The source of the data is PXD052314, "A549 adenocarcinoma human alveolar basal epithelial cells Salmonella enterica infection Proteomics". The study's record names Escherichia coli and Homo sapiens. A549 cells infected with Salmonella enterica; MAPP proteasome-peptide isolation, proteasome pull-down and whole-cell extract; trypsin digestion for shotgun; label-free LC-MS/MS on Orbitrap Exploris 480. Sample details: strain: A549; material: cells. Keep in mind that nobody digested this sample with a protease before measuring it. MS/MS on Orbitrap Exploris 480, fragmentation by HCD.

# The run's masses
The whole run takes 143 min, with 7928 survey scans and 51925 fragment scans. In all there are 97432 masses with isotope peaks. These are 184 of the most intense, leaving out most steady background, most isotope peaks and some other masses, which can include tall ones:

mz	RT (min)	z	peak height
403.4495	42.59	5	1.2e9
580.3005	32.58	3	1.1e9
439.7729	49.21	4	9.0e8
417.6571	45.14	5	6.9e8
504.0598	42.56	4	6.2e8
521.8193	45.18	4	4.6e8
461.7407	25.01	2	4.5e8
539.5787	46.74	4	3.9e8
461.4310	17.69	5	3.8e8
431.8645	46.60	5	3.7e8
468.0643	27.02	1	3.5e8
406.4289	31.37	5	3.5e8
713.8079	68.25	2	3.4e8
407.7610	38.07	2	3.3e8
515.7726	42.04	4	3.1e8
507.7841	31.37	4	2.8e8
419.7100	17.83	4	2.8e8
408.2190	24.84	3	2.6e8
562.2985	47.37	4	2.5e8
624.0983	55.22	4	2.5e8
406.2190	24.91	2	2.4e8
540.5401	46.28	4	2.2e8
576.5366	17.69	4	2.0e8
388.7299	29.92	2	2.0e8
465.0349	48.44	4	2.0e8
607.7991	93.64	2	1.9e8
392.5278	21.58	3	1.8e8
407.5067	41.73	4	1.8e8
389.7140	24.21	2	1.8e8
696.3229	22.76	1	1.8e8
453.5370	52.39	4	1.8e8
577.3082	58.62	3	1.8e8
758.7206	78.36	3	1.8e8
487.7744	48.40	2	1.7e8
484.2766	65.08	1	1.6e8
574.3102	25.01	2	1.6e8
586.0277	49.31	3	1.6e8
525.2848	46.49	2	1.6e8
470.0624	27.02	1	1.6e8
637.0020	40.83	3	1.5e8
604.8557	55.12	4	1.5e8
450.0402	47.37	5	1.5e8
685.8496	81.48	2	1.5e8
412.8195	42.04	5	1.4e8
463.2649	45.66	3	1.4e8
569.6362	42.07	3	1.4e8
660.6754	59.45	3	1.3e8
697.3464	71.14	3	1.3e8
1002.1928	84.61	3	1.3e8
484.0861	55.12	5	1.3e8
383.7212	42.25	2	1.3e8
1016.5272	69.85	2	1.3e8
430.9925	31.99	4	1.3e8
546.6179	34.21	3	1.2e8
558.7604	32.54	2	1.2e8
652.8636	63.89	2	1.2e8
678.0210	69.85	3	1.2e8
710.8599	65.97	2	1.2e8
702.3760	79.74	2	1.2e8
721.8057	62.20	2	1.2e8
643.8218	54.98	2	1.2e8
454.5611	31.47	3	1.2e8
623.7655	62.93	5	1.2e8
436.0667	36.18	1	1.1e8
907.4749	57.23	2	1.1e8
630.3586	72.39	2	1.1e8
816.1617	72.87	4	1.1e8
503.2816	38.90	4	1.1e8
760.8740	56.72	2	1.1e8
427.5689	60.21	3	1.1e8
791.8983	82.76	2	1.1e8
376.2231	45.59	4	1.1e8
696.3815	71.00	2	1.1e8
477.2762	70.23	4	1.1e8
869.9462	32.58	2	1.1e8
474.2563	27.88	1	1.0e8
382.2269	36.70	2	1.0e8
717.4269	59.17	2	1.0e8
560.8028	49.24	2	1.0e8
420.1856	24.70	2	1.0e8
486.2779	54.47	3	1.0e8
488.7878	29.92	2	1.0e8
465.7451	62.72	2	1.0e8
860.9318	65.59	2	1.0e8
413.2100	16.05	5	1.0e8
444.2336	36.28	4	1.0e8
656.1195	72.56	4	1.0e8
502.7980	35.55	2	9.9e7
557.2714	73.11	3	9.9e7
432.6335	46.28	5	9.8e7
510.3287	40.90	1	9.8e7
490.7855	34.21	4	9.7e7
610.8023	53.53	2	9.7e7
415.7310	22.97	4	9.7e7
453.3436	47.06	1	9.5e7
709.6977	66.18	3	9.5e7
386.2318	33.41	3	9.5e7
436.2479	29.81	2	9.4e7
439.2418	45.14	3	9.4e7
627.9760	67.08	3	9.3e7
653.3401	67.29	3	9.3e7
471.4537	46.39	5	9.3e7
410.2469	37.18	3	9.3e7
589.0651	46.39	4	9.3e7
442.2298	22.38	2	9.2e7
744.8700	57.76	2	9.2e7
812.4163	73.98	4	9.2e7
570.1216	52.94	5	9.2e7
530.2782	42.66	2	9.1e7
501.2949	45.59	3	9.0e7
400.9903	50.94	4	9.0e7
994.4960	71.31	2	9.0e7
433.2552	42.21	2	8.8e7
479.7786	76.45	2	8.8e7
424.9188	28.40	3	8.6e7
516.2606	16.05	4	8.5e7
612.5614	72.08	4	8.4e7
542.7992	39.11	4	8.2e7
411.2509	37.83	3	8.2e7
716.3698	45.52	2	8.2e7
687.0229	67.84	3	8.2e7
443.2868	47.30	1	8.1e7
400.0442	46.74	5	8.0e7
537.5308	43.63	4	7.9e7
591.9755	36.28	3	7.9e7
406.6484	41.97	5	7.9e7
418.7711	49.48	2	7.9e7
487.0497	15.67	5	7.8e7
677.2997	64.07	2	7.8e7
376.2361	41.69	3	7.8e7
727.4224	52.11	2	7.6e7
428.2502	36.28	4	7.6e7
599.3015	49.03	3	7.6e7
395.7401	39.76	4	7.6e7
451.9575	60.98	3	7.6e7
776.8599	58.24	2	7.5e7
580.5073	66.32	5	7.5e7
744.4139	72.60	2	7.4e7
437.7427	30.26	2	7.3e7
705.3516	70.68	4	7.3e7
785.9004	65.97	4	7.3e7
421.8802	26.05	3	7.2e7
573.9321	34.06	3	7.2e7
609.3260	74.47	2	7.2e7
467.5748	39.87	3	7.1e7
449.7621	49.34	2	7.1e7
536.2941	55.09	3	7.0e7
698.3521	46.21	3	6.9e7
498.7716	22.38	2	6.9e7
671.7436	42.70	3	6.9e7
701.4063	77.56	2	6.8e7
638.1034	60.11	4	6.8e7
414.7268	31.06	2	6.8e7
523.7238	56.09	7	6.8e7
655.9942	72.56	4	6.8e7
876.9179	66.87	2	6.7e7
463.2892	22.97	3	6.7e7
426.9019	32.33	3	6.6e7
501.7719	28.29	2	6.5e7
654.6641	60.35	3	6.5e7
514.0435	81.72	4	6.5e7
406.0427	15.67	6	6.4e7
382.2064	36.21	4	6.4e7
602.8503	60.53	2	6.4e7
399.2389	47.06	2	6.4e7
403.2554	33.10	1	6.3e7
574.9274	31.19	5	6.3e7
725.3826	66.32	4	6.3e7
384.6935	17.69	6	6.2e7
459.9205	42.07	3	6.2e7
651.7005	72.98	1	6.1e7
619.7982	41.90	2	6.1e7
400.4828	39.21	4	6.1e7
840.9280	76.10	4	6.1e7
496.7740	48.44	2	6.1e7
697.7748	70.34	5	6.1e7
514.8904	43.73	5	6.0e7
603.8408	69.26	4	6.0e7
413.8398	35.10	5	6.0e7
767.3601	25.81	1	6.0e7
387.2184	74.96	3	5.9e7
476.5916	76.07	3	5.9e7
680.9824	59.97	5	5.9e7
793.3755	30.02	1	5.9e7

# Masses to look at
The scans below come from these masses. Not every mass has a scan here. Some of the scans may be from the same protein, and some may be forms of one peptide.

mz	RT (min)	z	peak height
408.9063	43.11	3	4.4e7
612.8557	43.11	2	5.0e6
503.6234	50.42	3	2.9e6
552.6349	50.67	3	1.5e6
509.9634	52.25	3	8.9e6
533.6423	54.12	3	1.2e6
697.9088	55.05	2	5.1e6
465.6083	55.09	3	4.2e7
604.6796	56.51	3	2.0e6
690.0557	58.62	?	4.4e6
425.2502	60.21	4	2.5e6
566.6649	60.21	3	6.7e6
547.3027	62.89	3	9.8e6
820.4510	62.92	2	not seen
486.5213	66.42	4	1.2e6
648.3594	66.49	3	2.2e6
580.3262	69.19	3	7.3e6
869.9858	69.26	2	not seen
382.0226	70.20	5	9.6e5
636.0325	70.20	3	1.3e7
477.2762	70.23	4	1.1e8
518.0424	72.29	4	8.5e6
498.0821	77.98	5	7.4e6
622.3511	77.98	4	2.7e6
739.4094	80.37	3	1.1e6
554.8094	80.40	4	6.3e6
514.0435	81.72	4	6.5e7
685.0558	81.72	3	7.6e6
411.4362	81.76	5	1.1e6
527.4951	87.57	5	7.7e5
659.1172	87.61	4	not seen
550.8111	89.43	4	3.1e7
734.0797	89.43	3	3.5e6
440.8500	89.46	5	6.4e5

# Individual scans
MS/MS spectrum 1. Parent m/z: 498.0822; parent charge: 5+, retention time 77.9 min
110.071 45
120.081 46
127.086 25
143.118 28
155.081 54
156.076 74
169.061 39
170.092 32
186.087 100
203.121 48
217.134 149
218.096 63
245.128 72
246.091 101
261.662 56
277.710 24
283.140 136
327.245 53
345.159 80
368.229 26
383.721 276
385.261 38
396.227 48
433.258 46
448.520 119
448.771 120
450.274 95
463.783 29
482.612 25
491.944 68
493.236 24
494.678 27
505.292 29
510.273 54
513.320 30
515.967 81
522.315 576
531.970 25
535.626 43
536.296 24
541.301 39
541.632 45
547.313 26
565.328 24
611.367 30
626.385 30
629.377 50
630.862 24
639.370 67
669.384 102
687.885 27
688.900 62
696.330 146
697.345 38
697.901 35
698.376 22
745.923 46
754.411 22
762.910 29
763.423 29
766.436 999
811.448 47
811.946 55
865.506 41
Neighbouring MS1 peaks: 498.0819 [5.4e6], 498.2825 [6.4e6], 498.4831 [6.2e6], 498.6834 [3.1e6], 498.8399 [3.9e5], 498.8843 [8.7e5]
Peptide call: PGQLNADLRKLAVNMVPFPRLH
Certainty: very high
Peak assignments: 110.07: imm. H, 120.08: imm. F, 127.09: a2, 155.08: b2, 156.08: y1, 186.09: int(GQ), 217.13: int(PF-CO), 218.10: int(NM-CO), 245.13: int(PF), 246.09: int(NM), 261.66: y4²⁺, 283.14: b3, 345.16: int(VNM), 368.23: a4, 383.72: y6²⁺, 396.23: b4, 433.26: y7²⁺, 493.24: b5-NH3, 494.68: p-NH3⁵⁺, 505.29: y4-NH3, 510.27: b5, 522.32: y4, 541.30: b15³⁺, 541.63: b15³⁺ M+1, 547.31: b10²⁺, 611.37: int(PFPRL), 630.86: b12-NH3²⁺, 639.37: b12²⁺, 669.38: y5, 688.90: b13²⁺, 696.33: b7, 745.92: b14²⁺, 766.44: y6, 811.45: b15²⁺, 811.95: b15²⁺ M+1, 865.51: y7

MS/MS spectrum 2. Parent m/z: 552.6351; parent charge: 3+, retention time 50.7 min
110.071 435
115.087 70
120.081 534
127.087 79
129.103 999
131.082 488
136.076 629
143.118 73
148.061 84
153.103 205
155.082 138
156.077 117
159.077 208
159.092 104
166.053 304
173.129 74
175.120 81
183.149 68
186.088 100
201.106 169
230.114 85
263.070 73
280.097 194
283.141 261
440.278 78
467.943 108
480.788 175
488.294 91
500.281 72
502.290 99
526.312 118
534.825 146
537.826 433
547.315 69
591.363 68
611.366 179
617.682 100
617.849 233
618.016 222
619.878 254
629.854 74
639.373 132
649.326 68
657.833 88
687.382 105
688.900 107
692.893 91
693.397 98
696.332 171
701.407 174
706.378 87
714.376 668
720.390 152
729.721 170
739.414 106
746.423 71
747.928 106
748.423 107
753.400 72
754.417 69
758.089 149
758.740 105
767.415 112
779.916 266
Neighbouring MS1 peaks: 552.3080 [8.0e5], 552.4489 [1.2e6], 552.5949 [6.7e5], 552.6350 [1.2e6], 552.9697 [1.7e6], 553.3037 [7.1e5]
Against scan 1, this peptide measures about 830.49 Da lighter. The peaks in common include that scan's b2, b3, b7, b10²⁺, b12²⁺ and b13²⁺.
Peptide call: PGQLNADLRKLAVNM(ox)
Certainty: very high
Peak assignments: 127.09: a2, 155.08: b2, 166.05: y1, 263.07: y2-NH3, 280.10: y2, 283.14: b3, 480.79: y8²⁺, 547.32: b10²⁺, 639.37: b12²⁺, 687.38: y12²⁺, 688.90: b13²⁺, 696.33: b7, 747.93: y14-CH4SO²⁺, 748.42: y14-CH4SO²⁺ M+1, 779.92: y14²⁺

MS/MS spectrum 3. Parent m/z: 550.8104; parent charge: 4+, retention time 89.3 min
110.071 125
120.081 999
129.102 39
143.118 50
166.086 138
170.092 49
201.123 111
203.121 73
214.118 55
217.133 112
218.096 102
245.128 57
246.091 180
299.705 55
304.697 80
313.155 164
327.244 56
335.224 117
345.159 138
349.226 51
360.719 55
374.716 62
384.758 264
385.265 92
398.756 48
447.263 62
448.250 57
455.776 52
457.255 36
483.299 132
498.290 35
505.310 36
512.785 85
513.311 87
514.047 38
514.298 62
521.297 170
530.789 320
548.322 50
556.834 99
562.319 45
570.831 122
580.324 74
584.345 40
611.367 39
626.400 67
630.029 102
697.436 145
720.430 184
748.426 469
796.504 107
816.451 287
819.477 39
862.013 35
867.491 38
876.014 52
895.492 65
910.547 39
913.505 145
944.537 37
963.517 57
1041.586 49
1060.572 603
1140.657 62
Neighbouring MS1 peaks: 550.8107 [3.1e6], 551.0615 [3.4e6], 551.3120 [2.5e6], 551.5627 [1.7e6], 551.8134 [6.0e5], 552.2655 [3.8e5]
Peptide call: DLRKLAVNMVPFPRLHFF
Certainty: very high
Peak assignments: 110.07: imm. H, 120.08: imm. F, 166.09: y1, 201.12: a2, 214.12: int(VN), 217.13: int(PF-CO), 218.10: int(NM-CO), 245.13: int(PF), 246.09: int(NM), 304.70: b5-H2O²⁺, 313.16: y2, 345.16: int(VNM), 398.76: b7²⁺, 447.26: b8-NH3²⁺, 455.78: b8²⁺, 512.79: b9-NH3²⁺, 513.31: b4, 521.30: b9²⁺, 530.79: y8²⁺, 562.32: b10-NH3²⁺, 570.83: b10²⁺, 580.32: y9²⁺, 584.35: b15³⁺, 611.37: int(PFPRL), 626.40: b5, 630.03: b16³⁺, 697.44: b6, 748.43: int(PFPRLH), 796.50: b7, 816.45: y6, 867.49: b15-NH3²⁺, 876.01: b15²⁺, 910.55: b8, 944.54: b16²⁺, 963.52: y7, 1041.59: b9, 1060.57: y8, 1140.66: b10

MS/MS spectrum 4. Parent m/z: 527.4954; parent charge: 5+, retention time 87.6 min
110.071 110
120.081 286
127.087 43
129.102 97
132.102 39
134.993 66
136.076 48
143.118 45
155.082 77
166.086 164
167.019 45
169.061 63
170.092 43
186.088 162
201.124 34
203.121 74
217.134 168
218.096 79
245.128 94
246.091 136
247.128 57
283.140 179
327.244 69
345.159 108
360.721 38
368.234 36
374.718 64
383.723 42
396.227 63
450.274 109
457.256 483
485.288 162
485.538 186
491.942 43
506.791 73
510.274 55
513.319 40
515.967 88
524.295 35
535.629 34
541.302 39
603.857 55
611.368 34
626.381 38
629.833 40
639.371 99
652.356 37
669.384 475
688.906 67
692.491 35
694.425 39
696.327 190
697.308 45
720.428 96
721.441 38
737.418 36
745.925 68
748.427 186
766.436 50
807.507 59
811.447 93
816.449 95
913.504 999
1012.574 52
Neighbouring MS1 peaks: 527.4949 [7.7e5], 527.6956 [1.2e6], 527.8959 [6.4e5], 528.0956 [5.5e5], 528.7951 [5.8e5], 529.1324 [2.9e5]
Compared with scan 1, this peptide measures about 147.07 Da heavier. Shared peaks include that scan's b3, b4, b7, b12²⁺, b13²⁺, b14²⁺, b15²⁺ and b15³⁺. Moved by the same mass, divided by the ion's charge: scan 1's y4 to 669.38 (y5 here), y5 to 816.45 (y6 here), y6 to 913.50 (y7 here), y6²⁺ to 457.26 (y7²⁺ here), y7 to 1012.57 (y8 here).
Peptide call: PGQLNADLRKLAVNMVPFPRLHF
Certainty: very high
Peak assignments: 110.07: imm. H, 120.08: imm. F, 127.09: a2, 155.08: b2, 166.09: y1, 186.09: int(GQ), 217.13: int(PF-CO), 218.10: int(NM-CO), 245.13: int(PF), 246.09: int(NM), 283.14: b3, 345.16: int(VNM), 396.23: b4, 457.26: y7²⁺, 506.79: y8²⁺, 541.30: b15³⁺, 603.86: b11²⁺, 611.37: int(PFPRL), 639.37: b12²⁺, 652.36: y5-NH3, 669.38: y5, 688.91: b13²⁺, 696.33: b7, 737.42: b14-NH3²⁺, 745.93: b14²⁺, 748.43: int(PFPRLH), 811.45: b15²⁺, 816.45: y6, 913.50: y7, 1012.57: y8

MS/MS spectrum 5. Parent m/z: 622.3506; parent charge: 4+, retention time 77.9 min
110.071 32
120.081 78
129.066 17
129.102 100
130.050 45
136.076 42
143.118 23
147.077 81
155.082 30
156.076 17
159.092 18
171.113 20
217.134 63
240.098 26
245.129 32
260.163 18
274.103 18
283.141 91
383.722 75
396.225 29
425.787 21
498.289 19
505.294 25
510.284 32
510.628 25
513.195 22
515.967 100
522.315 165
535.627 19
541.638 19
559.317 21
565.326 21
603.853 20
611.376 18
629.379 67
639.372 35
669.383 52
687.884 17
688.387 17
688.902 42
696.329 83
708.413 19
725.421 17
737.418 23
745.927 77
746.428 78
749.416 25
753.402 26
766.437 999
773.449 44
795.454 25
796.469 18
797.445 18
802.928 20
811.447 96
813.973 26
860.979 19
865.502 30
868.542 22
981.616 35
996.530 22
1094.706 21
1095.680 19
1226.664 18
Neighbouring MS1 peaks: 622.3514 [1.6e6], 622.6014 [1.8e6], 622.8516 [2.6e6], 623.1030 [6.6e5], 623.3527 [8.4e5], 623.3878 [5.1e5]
Same neutral mass as scan 1, in a different charge state and at about the same time. The peaks in common include scan 1's b14²⁺, b15²⁺, y1, y4, y5, y6, y6²⁺ and y7.
Peptide call: PGQLNADLRKLAVNMVPFPRLH
Certainty: very high
Peak assignments: 110.07: imm. H, 120.08: imm. F, 143.12: int(AV-CO), 155.08: b2, 156.08: y1, 171.11: int(AV), 217.13: int(PF-CO), 245.13: int(PF), 283.14: b3, 383.72: y6²⁺, 396.23: b4, 505.29: y4-NH3, 522.32: y4, 603.85: b11²⁺, 639.37: b12²⁺, 669.38: y5, 688.90: b13²⁺, 696.33: b7, 737.42: b14-NH3²⁺, 745.93: b14²⁺, 746.43: b14²⁺ M+1, 749.42: y6-NH3, 766.44: y6, 802.93: b15-NH3²⁺, 811.45: b15²⁺, 860.98: b16²⁺, 865.50: y7

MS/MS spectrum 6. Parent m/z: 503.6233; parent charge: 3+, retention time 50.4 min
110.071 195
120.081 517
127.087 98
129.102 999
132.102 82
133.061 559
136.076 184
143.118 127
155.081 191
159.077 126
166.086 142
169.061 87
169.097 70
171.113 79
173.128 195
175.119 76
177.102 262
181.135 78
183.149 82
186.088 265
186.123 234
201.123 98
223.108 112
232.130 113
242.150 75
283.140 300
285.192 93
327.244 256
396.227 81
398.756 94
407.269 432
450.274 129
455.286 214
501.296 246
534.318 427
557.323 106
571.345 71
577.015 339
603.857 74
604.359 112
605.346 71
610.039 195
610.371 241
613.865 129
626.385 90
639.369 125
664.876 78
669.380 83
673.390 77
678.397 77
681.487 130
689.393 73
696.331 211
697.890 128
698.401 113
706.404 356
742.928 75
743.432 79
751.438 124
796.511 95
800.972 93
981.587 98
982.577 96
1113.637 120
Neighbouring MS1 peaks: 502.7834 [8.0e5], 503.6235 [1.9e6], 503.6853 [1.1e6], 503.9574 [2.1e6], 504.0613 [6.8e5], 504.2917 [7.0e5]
Relative to scan 5, the neutral mass is about 977.53 Da lighter. Recurring here: scan 5's b2, b3, b4, b7, b11²⁺ and b12²⁺.
Peptide call: PGQLNADLRKLAVN
Certainty: very high
Peak assignments: 127.09: a2, 133.06: y1, 155.08: b2, 232.13: y2, 283.14: b3, 396.23: b4, 398.76: y7-NH3²⁺, 407.27: y7²⁺, 557.32: y10²⁺, 603.86: b11²⁺, 605.35: y11-NH3²⁺, 613.87: y11²⁺, 639.37: b12²⁺, 669.38: y12-NH3²⁺, 696.33: b7, 697.89: y13-NH3²⁺, 706.40: y13²⁺, 796.51: y7-NH3, 981.59: y9-H2O, 982.58: y9-NH3, 1113.64: y10

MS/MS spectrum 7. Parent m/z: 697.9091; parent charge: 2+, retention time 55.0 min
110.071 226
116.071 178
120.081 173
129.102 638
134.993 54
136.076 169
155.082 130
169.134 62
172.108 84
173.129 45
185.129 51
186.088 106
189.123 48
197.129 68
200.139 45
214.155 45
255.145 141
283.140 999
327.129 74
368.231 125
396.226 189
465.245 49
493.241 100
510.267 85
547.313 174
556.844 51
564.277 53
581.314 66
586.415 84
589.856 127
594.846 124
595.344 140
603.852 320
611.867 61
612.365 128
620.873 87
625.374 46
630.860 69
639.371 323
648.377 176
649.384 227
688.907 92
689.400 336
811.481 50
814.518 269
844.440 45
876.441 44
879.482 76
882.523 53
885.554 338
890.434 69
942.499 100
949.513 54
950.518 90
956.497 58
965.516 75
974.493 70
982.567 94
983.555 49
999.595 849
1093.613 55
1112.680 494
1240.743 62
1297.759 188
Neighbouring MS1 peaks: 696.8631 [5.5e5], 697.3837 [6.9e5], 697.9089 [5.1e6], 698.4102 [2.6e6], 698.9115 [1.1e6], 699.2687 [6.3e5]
Against scan 6, this peptide measures about 114.04 Da lighter. Recurring here: that scan's b2, b3, b4, b11²⁺ and b12²⁺. Moved by the same mass, divided by the ion's charge: that scan's y10 to 999.60 (y9 here), y11²⁺ to 556.84 (y10²⁺ here), y13²⁺ to 649.38 (y12²⁺ here).
Peptide call: PGQLNADLRKLAV
Certainty: very high
Peak assignments: 155.08: b2, 185.13: int(LA), 186.09: int(GQ), 189.12: y2, 255.15: a3, 283.14: b3, 368.23: a4, 396.23: b4, 493.24: b5-NH3, 510.27: b5, 547.31: b10²⁺, 556.84: y10²⁺, 564.28: b6-NH3, 594.85: b11-H2O²⁺, 595.34: b11-NH3²⁺, 603.85: b11²⁺, 611.87: y11-H2O²⁺, 612.37: y11-NH3²⁺, 620.87: y11²⁺, 630.86: b12-NH3²⁺, 639.37: b12²⁺, 649.38: y12²⁺, 688.91: p-H2O²⁺, 689.40: p-NH3²⁺, 814.52: y7, 885.55: y8, 965.52: b9, 982.57: y9-NH3, 999.60: y9, 1093.61: b10, 1112.68: y10, 1240.74: y11, 1297.76: y12

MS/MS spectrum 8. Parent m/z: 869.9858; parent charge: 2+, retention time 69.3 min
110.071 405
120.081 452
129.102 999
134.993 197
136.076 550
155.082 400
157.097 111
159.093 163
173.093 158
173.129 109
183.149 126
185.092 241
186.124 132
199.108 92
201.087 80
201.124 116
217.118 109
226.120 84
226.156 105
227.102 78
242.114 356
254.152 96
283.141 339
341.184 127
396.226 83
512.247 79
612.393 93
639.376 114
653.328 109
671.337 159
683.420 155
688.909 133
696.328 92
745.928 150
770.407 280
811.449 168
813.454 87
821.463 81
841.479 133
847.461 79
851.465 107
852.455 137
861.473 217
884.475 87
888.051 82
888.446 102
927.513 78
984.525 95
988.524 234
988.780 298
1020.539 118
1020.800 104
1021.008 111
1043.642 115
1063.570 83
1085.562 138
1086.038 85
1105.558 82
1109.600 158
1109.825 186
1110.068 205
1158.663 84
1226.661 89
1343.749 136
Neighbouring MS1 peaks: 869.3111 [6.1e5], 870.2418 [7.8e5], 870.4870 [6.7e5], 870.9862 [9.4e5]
Against scan 6, this peptide measures about 230.11 Da heavier. The peaks in common include scan 6's b2, b3, b4, b7 and b12²⁺. Moved by the same mass, divided by the ion's charge: that scan's y10 to 1343.75 (y12 here), y13²⁺ to 821.46 (y15²⁺ here).
Peptide call: PGQLNADLRKLAVNMV
Certainty: very high
Peak assignments: 155.08: b2, 283.14: b3, 396.23: b4, 639.38: b12²⁺, 688.91: b13²⁺, 696.33: b7, 745.93: b14²⁺, 811.45: b15²⁺, 821.46: y15²⁺, 861.47: p-NH3²⁺, 1043.64: y9, 1158.66: y10, 1343.75: y12

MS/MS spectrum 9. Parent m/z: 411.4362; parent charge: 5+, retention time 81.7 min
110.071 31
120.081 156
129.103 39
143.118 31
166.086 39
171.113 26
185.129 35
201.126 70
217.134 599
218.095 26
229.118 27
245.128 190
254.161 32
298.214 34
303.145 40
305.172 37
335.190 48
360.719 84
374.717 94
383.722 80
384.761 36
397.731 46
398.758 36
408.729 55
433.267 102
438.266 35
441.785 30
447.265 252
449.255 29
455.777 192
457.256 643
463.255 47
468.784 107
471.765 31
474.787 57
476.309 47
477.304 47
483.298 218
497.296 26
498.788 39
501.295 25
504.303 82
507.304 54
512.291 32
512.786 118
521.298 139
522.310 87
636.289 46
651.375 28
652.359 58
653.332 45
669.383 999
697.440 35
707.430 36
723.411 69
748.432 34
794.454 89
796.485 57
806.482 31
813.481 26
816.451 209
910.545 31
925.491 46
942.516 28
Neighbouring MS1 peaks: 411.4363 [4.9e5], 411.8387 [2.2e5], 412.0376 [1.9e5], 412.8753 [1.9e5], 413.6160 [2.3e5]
Against scan 3, the neutral mass is about 147.07 Da lighter. Recurring here: that scan's b6, b7²⁺, b8, b8²⁺, b9²⁺ and y1. Shifted by that mass, divided by the ion's charge: scan 3's y6 to 669.38 (y5 here), y7 to 816.45 (y6 here), y8²⁺ to 457.26 (y7²⁺ here).
Peptide call: DLRKLAVNMVPFPRLHF
Certainty: very high
Peak assignments: 110.07: imm. H, 120.08: imm. F, 143.12: int(AV-CO), 166.09: y1, 171.11: int(AV), 185.13: int(LA), 201.13: a2, 217.13: int(PF-CO), 229.12: b2, 245.13: int(PF), 254.16: int(PR), 303.15: y2, 305.17: y7³⁺, 398.76: b7²⁺, 408.73: y6²⁺, 447.27: b8-NH3²⁺, 455.78: b8²⁺, 457.26: y7²⁺, 504.30: int(PRLH), 512.29: b9-H2O²⁺, 512.79: b9-NH3²⁺, 521.30: b9²⁺, 652.36: y5-NH3, 669.38: y5, 697.44: b6, 816.45: y6, 910.55: b8

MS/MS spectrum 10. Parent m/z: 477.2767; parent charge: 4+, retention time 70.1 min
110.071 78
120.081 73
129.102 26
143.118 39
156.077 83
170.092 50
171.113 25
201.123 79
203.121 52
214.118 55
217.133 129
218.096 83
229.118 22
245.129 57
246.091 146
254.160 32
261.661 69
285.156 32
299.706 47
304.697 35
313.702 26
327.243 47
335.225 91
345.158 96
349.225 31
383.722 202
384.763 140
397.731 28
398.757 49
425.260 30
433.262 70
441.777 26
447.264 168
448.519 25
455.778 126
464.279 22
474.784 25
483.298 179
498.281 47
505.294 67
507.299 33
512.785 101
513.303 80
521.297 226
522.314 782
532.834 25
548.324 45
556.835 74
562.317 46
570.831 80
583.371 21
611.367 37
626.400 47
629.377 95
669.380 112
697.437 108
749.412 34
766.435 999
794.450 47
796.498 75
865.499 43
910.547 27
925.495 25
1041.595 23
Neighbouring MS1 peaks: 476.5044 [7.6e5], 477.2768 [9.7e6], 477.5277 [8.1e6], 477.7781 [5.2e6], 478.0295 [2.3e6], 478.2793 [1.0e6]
Against scan 9, the neutral mass is about 147.07 Da lighter. Shared peaks include scan 9's b2, b6, b7²⁺, b8, b8²⁺ and b9²⁺. Moved by the same mass, divided by the ion's charge: scan 9's y2 to 156.08 (y1 here), y5 to 522.31 (y4 here), y6 to 669.38 (y5 here), y7²⁺ to 383.72 (y6²⁺ here).
Peptide call: DLRKLAVNMVPFPRLH
Certainty: very high
Peak assignments: 110.07: imm. H, 120.08: imm. F, 143.12: int(AV-CO), 156.08: y1, 171.11: int(AV), 201.12: a2, 214.12: int(VN), 217.13: int(PF-CO), 218.10: int(NM-CO), 229.12: b2, 245.13: int(PF), 246.09: int(NM), 254.16: int(PR), 261.66: y4²⁺, 285.16: int(AVN), 304.70: b5-H2O²⁺, 313.70: b5²⁺, 345.16: int(VNM), 349.23: b6²⁺, 383.72: y6²⁺, 398.76: b7²⁺, 425.26: y3, 433.26: y7²⁺, 447.26: b8-NH3²⁺, 448.52: y15⁴⁺, 455.78: b8²⁺, 498.28: int(PFPR), 505.29: y4-NH3, 512.79: b9-NH3²⁺, 521.30: b9²⁺, 522.31: y4, 562.32: b10-NH3²⁺, 570.83: b10²⁺, 611.37: int(PFPRL), 626.40: b5, 669.38: y5, 697.44: b6, 749.41: y6-NH3, 766.44: y6, 796.50: b7, 865.50: y7, 910.55: b8, 1041.60: b9

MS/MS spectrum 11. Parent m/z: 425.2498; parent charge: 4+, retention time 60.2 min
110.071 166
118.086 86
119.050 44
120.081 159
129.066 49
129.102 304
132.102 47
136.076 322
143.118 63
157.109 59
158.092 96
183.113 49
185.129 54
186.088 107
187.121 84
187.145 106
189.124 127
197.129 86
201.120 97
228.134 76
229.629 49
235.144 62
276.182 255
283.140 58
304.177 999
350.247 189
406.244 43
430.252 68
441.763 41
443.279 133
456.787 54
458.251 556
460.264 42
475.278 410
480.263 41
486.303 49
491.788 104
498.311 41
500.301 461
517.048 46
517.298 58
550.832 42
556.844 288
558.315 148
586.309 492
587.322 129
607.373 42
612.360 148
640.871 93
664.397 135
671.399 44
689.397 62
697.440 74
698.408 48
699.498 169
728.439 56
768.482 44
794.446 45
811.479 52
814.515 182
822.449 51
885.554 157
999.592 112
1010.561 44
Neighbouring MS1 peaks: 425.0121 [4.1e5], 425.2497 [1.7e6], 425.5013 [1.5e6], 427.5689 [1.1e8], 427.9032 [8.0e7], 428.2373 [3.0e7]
Against scan 7, the neutral mass is about 303.17 Da heavier. Recurring here: scan 7's y2, y7, y8, y9 and y10²⁺. Moved by the same mass: that scan's b2 to 458.25 (b4 here), b3 to 586.31 (b5 here).
Peptide call: RFPGQLNADLRKLAV
Certainty: very high
Peak assignments: 118.09: y1, 120.08: imm. F, 158.09: int(GQ-CO), 185.13: int(LA), 186.09: int(GQ), 189.12: y2, 201.12: b3²⁺, 228.13: int(LN), 229.63: b4²⁺, 276.18: a2, 283.14: int(PGQ), 304.18: b2, 350.25: y6²⁺, 443.28: y8²⁺, 458.25: b4, 491.79: y9-NH3²⁺, 500.30: y9²⁺, 556.84: y10²⁺, 558.32: a5, 586.31: b5, 612.36: y11-NH3²⁺, 640.87: y12-NH3²⁺, 689.40: y13-NH3²⁺, 814.52: y7, 885.55: y8, 999.59: y9

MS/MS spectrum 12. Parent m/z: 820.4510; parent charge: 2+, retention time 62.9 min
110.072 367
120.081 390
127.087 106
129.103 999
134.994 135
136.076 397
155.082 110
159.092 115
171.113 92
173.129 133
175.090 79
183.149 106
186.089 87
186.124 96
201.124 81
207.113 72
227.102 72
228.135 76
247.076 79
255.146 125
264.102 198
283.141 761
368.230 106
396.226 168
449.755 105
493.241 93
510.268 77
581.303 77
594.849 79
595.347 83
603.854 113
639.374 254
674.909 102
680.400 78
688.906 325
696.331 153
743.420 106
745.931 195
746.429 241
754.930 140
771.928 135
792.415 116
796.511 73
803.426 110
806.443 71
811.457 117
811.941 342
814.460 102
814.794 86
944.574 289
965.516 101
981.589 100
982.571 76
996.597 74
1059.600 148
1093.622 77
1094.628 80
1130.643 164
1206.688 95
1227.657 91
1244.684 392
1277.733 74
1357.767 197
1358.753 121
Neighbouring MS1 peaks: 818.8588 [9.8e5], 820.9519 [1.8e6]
Compared with scan 2, the neutral mass is about 16.00 Da lighter. Recurring here: that scan's b2, b3, b7, b12²⁺ and b13²⁺. Shifted by that mass, divided by the ion's charge: scan 2's y2 to 264.10, y14²⁺ to 771.93.
Peptide call: PGQLNADLRKLAVNM
Certainty: very high
Peak assignments: 127.09: a2, 155.08: b2, 171.11: int(AV), 186.09: int(GQ), 228.14: int(LN), 247.08: y2-NH3, 255.15: a3, 264.10: y2, 283.14: b3, 368.23: a4, 396.23: b4, 493.24: b5-NH3, 510.27: b5, 581.30: b6, 594.85: b11-H2O²⁺, 595.35: b11-NH3²⁺, 603.85: b11²⁺, 639.37: b12²⁺, 680.40: b13-NH3²⁺, 688.91: b13²⁺, 696.33: b7, 743.42: y13²⁺, 745.93: b14²⁺, 746.43: b14²⁺ M+1, 771.93: y14²⁺, 811.46: p-H2O²⁺, 811.94: p-NH3²⁺, 814.46: y7-NH3, 944.57: y8, 965.52: b9, 1059.60: y9, 1093.62: b10, 1094.63: b10 M+1, 1130.64: y10, 1206.69: b11, 1227.66: y11-NH3, 1244.68: y11, 1277.73: b12, 1357.77: y12

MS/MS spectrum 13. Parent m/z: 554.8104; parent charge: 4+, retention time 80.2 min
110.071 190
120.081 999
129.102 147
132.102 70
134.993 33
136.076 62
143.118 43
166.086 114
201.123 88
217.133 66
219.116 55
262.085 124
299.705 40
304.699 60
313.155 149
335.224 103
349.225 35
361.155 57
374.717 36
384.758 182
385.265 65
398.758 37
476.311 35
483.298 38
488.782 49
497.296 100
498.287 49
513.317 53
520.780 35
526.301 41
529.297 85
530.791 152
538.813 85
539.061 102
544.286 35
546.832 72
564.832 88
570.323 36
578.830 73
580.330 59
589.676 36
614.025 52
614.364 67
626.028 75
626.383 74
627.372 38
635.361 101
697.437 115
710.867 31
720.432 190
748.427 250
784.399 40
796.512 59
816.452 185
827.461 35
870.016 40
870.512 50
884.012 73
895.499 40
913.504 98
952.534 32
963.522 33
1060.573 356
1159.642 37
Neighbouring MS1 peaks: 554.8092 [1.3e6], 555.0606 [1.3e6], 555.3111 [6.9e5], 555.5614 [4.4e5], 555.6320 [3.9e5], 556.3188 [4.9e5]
Against scan 3, the neutral mass is about 16.00 Da heavier. Recurring here: scan 3's b7²⁺, y1, y2, y6, y7, y8, y8²⁺ and y9²⁺. Moved by the same mass, divided by the ion's charge: that scan's b9²⁺ to 529.30, b10²⁺ to 578.83, b15²⁺ to 884.01, b15³⁺ to 589.68, b16²⁺ to 952.53.
Peptide call: DLRKLAVNM(ox)VPFPRLHFF
Certainty: very high
Peak assignments: 110.07: imm. H, 120.08: imm. F, 166.09: y1, 201.12: a2, 262.09: int(NM(ox)), 304.70: b5-H2O²⁺, 313.16: y2, 349.23: b6²⁺, 361.16: int(VNM(ox)), 398.76: b7²⁺, 513.32: b4, 520.78: b9-NH3²⁺, 529.30: b9²⁺, 530.79: y8²⁺, 538.81: p-CH4SO⁴⁺, 539.06: p-CH4SO⁴⁺ M+1, 570.32: b10-NH3²⁺, 578.83: b10²⁺, 580.33: y9²⁺, 589.68: b15³⁺, 635.36: b16³⁺, 697.44: b6, 710.87: y11²⁺, 748.43: int(PFPRLH), 796.51: b7, 816.45: y6, 827.46: b14²⁺, 884.01: b15²⁺, 952.53: b16²⁺, 963.52: y7, 1060.57: y8, 1159.64: y9

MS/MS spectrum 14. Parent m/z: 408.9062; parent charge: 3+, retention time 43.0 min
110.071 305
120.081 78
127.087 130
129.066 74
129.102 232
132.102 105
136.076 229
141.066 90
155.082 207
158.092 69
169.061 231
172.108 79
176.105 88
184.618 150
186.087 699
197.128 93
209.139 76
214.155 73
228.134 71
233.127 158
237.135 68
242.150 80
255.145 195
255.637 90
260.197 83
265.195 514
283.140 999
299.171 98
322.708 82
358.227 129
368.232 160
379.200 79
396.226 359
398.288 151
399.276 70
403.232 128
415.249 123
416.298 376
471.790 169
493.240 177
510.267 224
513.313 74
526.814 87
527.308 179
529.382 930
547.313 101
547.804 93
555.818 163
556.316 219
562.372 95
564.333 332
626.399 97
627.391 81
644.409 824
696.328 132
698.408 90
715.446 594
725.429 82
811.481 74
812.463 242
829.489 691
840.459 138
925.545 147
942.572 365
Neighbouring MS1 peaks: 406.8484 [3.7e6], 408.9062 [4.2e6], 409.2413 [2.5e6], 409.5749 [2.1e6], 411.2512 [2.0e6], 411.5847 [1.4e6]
Compared with scan 7, this peptide measures about 170.11 Da lighter. Shared peaks include that scan's b2, b3, b4, b5 and b10²⁺. Shifted by that mass, divided by the ion's charge: scan 7's y7 to 644.41 (y5 here), y8 to 715.45 (y6 here), y9 to 829.49 (y7 here), y10 to 942.57 (y8 here), y10²⁺ to 471.79 (y8²⁺ here).
Peptide call: PGQLNADLRKL
Certainty: very high
Peak assignments: 127.09: a2, 132.10: y1, 155.08: b2, 158.09: int(GQ-CO), 186.09: int(GQ), 214.16: int(QL-CO), 228.13: int(LN), 242.15: int(QL), 255.15: a3, 260.20: y2, 265.20: y4²⁺, 283.14: b3, 299.17: int(GQL), 322.71: y5²⁺, 358.23: y6²⁺, 368.23: a4, 379.20: b4-NH3, 396.23: b4, 398.29: y3-H2O, 403.23: p-NH3³⁺, 415.25: y7²⁺, 416.30: y3, 471.79: y8²⁺, 493.24: b5-NH3, 510.27: b5, 513.31: int(DLRK), 526.81: y9-H2O²⁺, 527.31: y9-NH3²⁺, 529.38: y4, 547.31: b10²⁺, 555.82: y10-NH3²⁺, 556.32: y10-NH3²⁺ M+1, 564.33: y10²⁺, 626.40: y5-H2O, 644.41: y5, 696.33: b7, 715.45: y6, 811.48: y7-H2O, 812.46: y7-NH3, 829.49: y7, 925.55: y8-NH3, 942.57: y8

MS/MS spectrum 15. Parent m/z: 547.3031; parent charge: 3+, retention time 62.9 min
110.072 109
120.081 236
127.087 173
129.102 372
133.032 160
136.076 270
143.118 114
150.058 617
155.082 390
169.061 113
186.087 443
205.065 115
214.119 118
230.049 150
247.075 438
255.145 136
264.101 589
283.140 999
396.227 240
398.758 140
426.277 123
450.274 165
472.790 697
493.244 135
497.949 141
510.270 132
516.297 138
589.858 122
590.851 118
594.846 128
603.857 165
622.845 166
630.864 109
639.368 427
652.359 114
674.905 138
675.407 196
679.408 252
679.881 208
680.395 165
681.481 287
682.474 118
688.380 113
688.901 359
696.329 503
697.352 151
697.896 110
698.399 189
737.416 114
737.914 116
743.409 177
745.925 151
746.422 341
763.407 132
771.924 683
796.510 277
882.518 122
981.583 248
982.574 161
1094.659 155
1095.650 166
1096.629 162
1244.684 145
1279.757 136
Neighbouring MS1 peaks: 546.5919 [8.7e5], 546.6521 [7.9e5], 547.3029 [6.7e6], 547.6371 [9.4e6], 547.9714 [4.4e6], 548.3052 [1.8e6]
Same neutral mass as scan 12, at another charge and at about the same time. Recurring here: that scan's b11²⁺, b12²⁺, b13²⁺, b14²⁺, y2, y11, y13²⁺ and y14²⁺.
Peptide call: PGQLNADLRKLAVNM
Certainty: very high
Peak assignments: 127.09: a2, 150.06: y1, 155.08: b2, 186.09: int(GQ), 214.12: int(VN), 247.08: y2-NH3, 255.15: a3, 264.10: y2, 283.14: b3, 396.23: b4, 472.79: y8²⁺, 493.24: b5-NH3, 510.27: b5, 594.85: b11-H2O²⁺, 603.86: b11²⁺, 622.85: y11²⁺, 630.86: b12-NH3²⁺, 639.37: b12²⁺, 680.40: b13-NH3²⁺, 688.90: b13²⁺, 696.33: b7, 737.42: b14-NH3²⁺, 737.91: b14-NH3²⁺ M+1, 743.41: y13²⁺, 745.93: b14²⁺, 763.41: y14-NH3²⁺, 771.92: y14²⁺, 1244.68: y11

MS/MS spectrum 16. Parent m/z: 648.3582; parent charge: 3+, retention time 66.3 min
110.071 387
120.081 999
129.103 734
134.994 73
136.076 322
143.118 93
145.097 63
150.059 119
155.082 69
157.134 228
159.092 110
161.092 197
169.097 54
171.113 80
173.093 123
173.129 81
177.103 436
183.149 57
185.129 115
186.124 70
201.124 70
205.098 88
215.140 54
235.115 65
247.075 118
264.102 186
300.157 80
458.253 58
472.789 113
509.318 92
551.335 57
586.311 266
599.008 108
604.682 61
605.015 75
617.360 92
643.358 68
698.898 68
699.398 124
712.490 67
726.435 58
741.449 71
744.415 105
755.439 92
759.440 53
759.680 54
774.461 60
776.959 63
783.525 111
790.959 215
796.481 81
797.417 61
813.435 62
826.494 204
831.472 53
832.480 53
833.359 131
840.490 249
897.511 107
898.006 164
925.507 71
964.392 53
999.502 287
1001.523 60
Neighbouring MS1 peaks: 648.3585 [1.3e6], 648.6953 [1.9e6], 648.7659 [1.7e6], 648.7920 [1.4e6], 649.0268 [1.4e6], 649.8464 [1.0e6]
Relative to scan 11, the neutral mass is about 245.08 Da heavier. Recurring here: scan 11's b4 and b5. Moved by the same mass, divided by the ion's charge: scan 11's y6²⁺ to 472.79 (y8²⁺ here).
Peptide call: RFPGQLNADLRKLAVNM
Certainty: very high
Peak assignments: 120.08: imm. F, 150.06: y1, 247.08: y2-NH3, 264.10: y2, 300.16: int(ADL), 458.25: b4, 472.79: y8²⁺, 586.31: b5, 698.90: b12²⁺, 699.40: b6, 755.44: b13²⁺, 790.96: b14²⁺, 813.44: b7, 840.49: b15²⁺, 897.51: b16²⁺, 898.01: b16²⁺ M+1, 999.50: b9

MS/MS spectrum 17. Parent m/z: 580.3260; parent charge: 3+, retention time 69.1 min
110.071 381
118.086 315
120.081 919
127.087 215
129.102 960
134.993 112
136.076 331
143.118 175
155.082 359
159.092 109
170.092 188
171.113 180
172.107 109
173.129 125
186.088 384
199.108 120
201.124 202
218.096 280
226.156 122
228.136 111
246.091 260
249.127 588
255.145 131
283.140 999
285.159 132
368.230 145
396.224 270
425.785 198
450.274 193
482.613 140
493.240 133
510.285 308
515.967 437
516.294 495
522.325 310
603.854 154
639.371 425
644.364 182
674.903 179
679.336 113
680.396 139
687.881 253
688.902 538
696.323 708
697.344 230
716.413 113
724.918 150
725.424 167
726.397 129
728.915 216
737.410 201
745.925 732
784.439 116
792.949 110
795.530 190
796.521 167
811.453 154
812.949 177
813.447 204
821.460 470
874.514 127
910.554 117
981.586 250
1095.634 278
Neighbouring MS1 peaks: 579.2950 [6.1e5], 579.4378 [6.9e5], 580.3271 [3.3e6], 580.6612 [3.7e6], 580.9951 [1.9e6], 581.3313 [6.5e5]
The same neutral mass as scan 8, in a different charge state and at about the same time. Recurring here: that scan's b2, b3, b4, b12²⁺, b13²⁺, b14²⁺, b15²⁺ and y15²⁺.
Peptide call: PGQLNADLRKLAVNMV
Certainty: very high
Peak assignments: 118.09: y1, 127.09: a2, 143.12: int(AV-CO), 155.08: b2, 171.11: int(AV), 186.09: int(GQ), 218.10: int(NM-CO), 228.14: int(LN), 246.09: int(NM), 249.13: y2, 255.15: a3, 283.14: b3, 368.23: a4, 396.22: b4, 493.24: b5-NH3, 522.33: y9²⁺, 603.85: b11²⁺, 639.37: b12²⁺, 680.40: b13-NH3²⁺, 688.90: b13²⁺, 728.92: y13²⁺, 737.41: b14-NH3²⁺, 745.93: b14²⁺, 784.44: y14-NH3²⁺, 792.95: y14²⁺, 811.45: b15²⁺, 812.95: y15-NH3²⁺, 813.45: y15-NH3²⁺ M+1, 821.46: y15²⁺

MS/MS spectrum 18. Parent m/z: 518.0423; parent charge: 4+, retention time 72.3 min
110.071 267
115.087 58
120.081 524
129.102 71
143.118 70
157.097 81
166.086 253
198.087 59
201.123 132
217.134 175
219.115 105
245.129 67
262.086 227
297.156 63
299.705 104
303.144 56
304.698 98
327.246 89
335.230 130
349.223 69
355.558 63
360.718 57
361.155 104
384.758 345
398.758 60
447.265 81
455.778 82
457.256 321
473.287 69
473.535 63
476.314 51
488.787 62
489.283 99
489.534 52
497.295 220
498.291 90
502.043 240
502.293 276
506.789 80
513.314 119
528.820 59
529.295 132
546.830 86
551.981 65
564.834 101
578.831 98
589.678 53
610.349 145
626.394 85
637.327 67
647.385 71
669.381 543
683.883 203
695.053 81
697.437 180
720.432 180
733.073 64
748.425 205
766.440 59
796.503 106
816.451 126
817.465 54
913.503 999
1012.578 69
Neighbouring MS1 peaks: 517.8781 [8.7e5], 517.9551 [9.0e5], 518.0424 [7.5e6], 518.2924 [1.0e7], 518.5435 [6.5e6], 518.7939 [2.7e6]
Against scan 9, the neutral mass is about 16.00 Da heavier. Recurring here: that scan's b6, b7²⁺, b8²⁺, y1, y2, y5, y6 and y7²⁺. Shifted by that mass, divided by the ion's charge: that scan's b9²⁺ to 529.30.
Peptide call: DLRKLAVNM(ox)VPFPRLHF
Certainty: very high
Peak assignments: 110.07: imm. H, 120.08: imm. F, 166.09: y1, 201.12: a2, 217.13: int(PF-CO), 245.13: int(PF), 262.09: int(NM(ox)), 303.14: y2, 304.70: b5-H2O²⁺, 349.22: b6²⁺, 361.16: int(VNM(ox)), 398.76: b7²⁺, 447.27: b8-NH3²⁺, 455.78: b8²⁺, 457.26: y7²⁺, 489.28: y16⁴⁺, 489.53: y16⁴⁺ M+1, 502.04: p-CH4SO⁴⁺, 502.29: p-CH4SO⁴⁺ M+1, 506.79: y8²⁺, 513.31: b4, 529.30: b9²⁺, 551.98: b14³⁺, 578.83: b10²⁺, 589.68: b15³⁺, 626.39: b5, 637.33: y10²⁺, 669.38: y5, 697.44: b6, 748.43: int(PFPRLH), 796.50: b7, 816.45: y6, 913.50: y7, 1012.58: y8

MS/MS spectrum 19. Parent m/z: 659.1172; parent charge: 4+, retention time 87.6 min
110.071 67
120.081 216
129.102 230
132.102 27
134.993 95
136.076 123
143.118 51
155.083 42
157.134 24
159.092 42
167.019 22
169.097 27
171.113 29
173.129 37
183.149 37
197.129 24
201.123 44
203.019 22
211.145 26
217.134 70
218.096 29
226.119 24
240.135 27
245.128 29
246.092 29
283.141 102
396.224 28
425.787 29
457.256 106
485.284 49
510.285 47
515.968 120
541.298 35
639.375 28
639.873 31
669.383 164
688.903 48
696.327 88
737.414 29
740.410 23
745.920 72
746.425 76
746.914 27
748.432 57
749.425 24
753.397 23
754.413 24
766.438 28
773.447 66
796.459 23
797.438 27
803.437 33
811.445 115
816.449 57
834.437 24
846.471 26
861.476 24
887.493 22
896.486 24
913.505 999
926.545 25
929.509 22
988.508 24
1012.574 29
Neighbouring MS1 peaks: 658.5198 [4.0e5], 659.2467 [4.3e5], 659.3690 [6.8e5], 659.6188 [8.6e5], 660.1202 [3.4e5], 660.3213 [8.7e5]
The same neutral mass as scan 4, in a different charge state and at about the same time. Shared peaks include scan 4's b14²⁺, b15²⁺, b15³⁺, y5, y6, y7, y7²⁺ and y8.
Peptide call: PGQLNADLRKLAVNMVPFPRLHF
Certainty: very high
Peak assignments: 110.07: imm. H, 120.08: imm. F, 143.12: int(AV-CO), 155.08: b2, 171.11: int(AV), 197.13: int(VP), 217.13: int(PF-CO), 218.10: int(NM-CO), 245.13: int(PF), 246.09: int(NM), 283.14: b3, 396.22: b4, 457.26: y7²⁺, 541.30: b15³⁺, 639.38: b12²⁺, 639.87: b12²⁺ M+1, 669.38: y5, 688.90: b13²⁺, 696.33: b7, 737.41: b14-NH3²⁺, 745.92: b14²⁺, 746.43: b14²⁺ M+1, 811.45: b15²⁺, 816.45: y6, 896.49: y7-NH3, 913.51: y7, 1012.57: y8

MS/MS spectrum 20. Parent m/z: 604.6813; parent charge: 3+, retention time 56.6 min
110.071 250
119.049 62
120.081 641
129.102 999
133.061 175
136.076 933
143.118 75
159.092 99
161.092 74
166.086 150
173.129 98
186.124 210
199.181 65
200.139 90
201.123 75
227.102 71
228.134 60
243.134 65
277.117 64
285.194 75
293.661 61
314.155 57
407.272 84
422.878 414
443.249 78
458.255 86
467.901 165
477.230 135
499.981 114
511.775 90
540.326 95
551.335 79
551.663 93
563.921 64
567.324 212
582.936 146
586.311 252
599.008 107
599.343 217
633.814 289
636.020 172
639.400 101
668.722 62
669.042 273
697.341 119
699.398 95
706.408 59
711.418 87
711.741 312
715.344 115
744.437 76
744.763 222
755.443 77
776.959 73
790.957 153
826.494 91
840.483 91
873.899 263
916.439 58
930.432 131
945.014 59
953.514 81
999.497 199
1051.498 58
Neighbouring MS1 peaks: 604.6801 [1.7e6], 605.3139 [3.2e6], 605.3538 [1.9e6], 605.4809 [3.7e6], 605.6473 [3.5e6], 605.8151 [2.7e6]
Compared with scan 11, the neutral mass is about 114.05 Da heavier. Recurring here: that scan's b4 and b5. Moved by the same mass, divided by the ion's charge: scan 11's y6²⁺ to 407.27 (y7²⁺ here).
Peptide call: RFPGQLNADLRKLAVN
Certainty: very high
Peak assignments: 120.08: imm. F, 133.06: y1, 293.66: b5²⁺, 407.27: y7²⁺, 458.26: b4, 586.31: b5, 599.01: p-NH3³⁺, 599.34: p-NH3³⁺ M+1, 699.40: b6, 706.41: y13²⁺, 755.44: b13²⁺, 790.96: b14²⁺, 840.48: b15²⁺, 999.50: b9

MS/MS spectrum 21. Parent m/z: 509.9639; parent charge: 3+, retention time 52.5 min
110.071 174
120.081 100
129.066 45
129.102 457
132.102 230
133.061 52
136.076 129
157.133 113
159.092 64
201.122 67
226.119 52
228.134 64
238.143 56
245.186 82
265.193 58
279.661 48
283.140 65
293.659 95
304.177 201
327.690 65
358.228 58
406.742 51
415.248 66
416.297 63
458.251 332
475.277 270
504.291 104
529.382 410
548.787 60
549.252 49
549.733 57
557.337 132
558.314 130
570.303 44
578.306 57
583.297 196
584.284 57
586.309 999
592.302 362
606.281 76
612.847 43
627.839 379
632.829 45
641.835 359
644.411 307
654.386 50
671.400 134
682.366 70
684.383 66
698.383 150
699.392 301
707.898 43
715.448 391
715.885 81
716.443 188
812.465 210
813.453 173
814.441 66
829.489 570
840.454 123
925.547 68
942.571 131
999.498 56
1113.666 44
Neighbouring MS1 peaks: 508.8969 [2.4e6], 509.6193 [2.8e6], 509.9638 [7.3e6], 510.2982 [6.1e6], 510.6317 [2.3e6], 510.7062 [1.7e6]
Against scan 11, the neutral mass is about 170.10 Da lighter. The peaks in common include that scan's b2, b4 and b5. Shifted by that mass, divided by the ion's charge: scan 11's y6²⁺ to 265.19 (y4²⁺ here), y7 to 644.41 (y5 here), y8 to 715.45 (y6 here), y8²⁺ to 358.23 (y6²⁺ here), y9 to 829.49 (y7 here).
Peptide call: RFPGQLNADLRKL
Certainty: very high
Peak assignments: 120.08: imm. F, 132.10: y1, 228.13: int(LN), 265.19: y4²⁺, 283.14: int(PGQ), 293.66: b5²⁺, 304.18: b2, 358.23: y6²⁺, 415.25: y7²⁺, 416.30: y3, 458.25: b4, 504.29: p-NH3³⁺, 529.38: y4, 558.31: a5, 586.31: b5, 644.41: y5, 671.40: a6, 682.37: b6-NH3, 699.39: b6, 715.45: y6, 812.47: y7-NH3, 829.49: y7, 925.55: y8-NH3, 942.57: y8, 999.50: b9

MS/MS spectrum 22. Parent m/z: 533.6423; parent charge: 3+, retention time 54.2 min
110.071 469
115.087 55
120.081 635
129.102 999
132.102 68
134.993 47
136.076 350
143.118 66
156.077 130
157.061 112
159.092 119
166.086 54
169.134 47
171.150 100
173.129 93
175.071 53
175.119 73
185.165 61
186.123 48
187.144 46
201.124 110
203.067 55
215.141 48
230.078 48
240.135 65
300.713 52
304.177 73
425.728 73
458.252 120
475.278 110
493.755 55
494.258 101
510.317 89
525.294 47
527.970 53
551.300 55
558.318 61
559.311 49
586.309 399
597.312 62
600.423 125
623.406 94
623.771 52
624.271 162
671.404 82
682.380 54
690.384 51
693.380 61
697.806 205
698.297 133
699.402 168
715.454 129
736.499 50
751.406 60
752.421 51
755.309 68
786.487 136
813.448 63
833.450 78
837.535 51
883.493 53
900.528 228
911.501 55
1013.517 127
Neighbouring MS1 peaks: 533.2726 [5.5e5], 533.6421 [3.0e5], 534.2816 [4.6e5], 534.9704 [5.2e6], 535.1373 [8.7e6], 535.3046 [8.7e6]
Relative to scan 21, this peptide measures about 71.04 Da heavier. Recurring here: scan 21's b2, b4, b5 and b6. Shifted by that mass, divided by the ion's charge: that scan's y4 to 600.42 (y5 here), y4²⁺ to 300.71 (y5²⁺ here), y5 to 715.45 (y6 here), y6 to 786.49 (y7 here), y7 to 900.53 (y8 here).
Peptide call: RFPGQLNADLRKLA
Certainty: very high
Peak assignments: 120.08: imm. F, 300.71: y5²⁺, 304.18: b2, 458.25: b4, 527.97: p-NH3³⁺, 558.32: a5, 586.31: b5, 600.42: y5, 671.40: a6, 682.38: b6-NH3, 690.38: b12-NH3²⁺, 699.40: b6, 715.45: y6, 786.49: y7, 813.45: b7, 883.49: y8-NH3, 900.53: y8

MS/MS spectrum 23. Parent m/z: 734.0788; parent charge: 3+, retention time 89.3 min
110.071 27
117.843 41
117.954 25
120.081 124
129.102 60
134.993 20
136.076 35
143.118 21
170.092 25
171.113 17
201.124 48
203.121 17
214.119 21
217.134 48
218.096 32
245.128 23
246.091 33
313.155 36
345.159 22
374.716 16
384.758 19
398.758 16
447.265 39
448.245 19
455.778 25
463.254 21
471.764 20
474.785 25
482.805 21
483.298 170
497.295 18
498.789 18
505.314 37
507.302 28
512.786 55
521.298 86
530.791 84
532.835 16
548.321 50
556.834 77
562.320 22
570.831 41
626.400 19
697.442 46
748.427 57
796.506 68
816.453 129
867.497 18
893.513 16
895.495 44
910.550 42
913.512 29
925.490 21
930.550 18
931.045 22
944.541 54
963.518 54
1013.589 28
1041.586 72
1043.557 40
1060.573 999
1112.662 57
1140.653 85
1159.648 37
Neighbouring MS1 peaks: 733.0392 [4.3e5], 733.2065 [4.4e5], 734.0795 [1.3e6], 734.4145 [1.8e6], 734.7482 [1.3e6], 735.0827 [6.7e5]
Same neutral mass as scan 3, in a different charge state and at about the same time. The peaks in common include that scan's b10, b10²⁺, b16²⁺, y2, y6, y7, y8 and y8²⁺.
Peptide call: DLRKLAVNMVPFPRLHFF
Certainty: very high
Peak assignments: 110.07: imm. H, 120.08: imm. F, 143.12: int(AV-CO), 171.11: int(AV), 201.12: a2, 214.12: int(VN), 217.13: int(PF-CO), 218.10: int(NM-CO), 245.13: int(PF), 246.09: int(NM), 313.16: y2, 345.16: int(VNM), 398.76: b7²⁺, 447.27: b8-NH3²⁺, 455.78: b8²⁺, 512.79: b9-NH3²⁺, 521.30: b9²⁺, 530.79: y8²⁺, 562.32: b10-NH3²⁺, 570.83: b10²⁺, 626.40: b5, 697.44: b6, 748.43: int(PFPRLH), 796.51: b7, 816.45: y6, 867.50: b15-NH3²⁺, 893.51: b8-NH3, 910.55: b8, 944.54: b16²⁺, 963.52: y7, 1013.59: a9, 1041.59: b9, 1043.56: y8-NH3, 1060.57: y8, 1112.66: a10, 1140.65: b10, 1159.65: y9

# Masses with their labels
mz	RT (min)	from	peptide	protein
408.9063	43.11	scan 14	PGQLNADLRKL	TUBB (or a close relative)
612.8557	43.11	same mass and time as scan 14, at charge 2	PGQLNADLRKL	TUBB (or a close relative)
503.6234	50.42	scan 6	PGQLNADLRKLAVN	TUBB (or a close relative)
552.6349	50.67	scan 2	PGQLNADLRKLAVNM(ox)	TUBB (or a close relative)
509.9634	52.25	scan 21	RFPGQLNADLRKL	TUBB (or a close relative)
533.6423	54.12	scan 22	RFPGQLNADLRKLA	TUBB (or a close relative)
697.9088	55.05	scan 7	PGQLNADLRKLAV	TUBB (or a close relative)
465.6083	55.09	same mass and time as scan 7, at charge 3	PGQLNADLRKLAV	TUBB (or a close relative)
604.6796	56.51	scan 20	RFPGQLNADLRKLAVN	TUBB (or a close relative)
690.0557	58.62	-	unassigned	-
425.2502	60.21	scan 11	RFPGQLNADLRKLAV	TUBB (or a close relative)
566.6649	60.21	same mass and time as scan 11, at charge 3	RFPGQLNADLRKLAV	TUBB (or a close relative)
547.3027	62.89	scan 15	PGQLNADLRKLAVNM	TUBB (or a close relative)
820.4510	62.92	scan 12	PGQLNADLRKLAVNM	TUBB (or a close relative)
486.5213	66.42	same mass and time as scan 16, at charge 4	RFPGQLNADLRKLAVNM	TUBB (or a close relative)
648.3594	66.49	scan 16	RFPGQLNADLRKLAVNM	TUBB (or a close relative)
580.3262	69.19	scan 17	PGQLNADLRKLAVNMV	TUBB (or a close relative)
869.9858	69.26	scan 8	PGQLNADLRKLAVNMV	TUBB (or a close relative)
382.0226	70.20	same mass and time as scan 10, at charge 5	DLRKLAVNMVPFPRLH	TUBB (or a close relative)
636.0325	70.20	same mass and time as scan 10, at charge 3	DLRKLAVNMVPFPRLH	TUBB (or a close relative)
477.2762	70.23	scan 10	DLRKLAVNMVPFPRLH	TUBB (or a close relative)
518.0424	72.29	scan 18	DLRKLAVNM(ox)VPFPRLHF	TUBB (or a close relative)
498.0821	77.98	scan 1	PGQLNADLRKLAVNMVPFPRLH	TUBB (or a close relative)
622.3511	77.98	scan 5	PGQLNADLRKLAVNMVPFPRLH	TUBB (or a close relative)
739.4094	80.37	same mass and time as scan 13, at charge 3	DLRKLAVNM(ox)VPFPRLHFF	TUBB (or a close relative)
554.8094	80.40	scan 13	DLRKLAVNM(ox)VPFPRLHFF	TUBB (or a close relative)
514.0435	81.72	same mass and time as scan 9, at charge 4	DLRKLAVNMVPFPRLHF	TUBB (or a close relative)
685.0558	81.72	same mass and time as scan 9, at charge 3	DLRKLAVNMVPFPRLHF	TUBB (or a close relative)
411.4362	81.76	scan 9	DLRKLAVNMVPFPRLHF	TUBB (or a close relative)
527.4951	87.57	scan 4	PGQLNADLRKLAVNMVPFPRLHF	TUBB (or a close relative)
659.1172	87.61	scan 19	PGQLNADLRKLAVNMVPFPRLHF	TUBB (or a close relative)
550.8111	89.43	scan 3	DLRKLAVNMVPFPRLHFF	TUBB (or a close relative)
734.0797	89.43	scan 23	DLRKLAVNMVPFPRLHFF	TUBB (or a close relative)
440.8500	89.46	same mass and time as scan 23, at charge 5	DLRKLAVNMVPFPRLHFF	TUBB (or a close relative)

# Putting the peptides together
- Scans 1, 2, 3, 4, 5, 6, 7, 8, 9, 10, 11, 12, 13, 14, 15, 16, 17, 18, 19, 20, 21, 22 and 23: 15 peptides of Tubulin beta chain (TUBB, P07437). These scans cover residues 241-266 of its 444 residues. Each could also come from a close relative.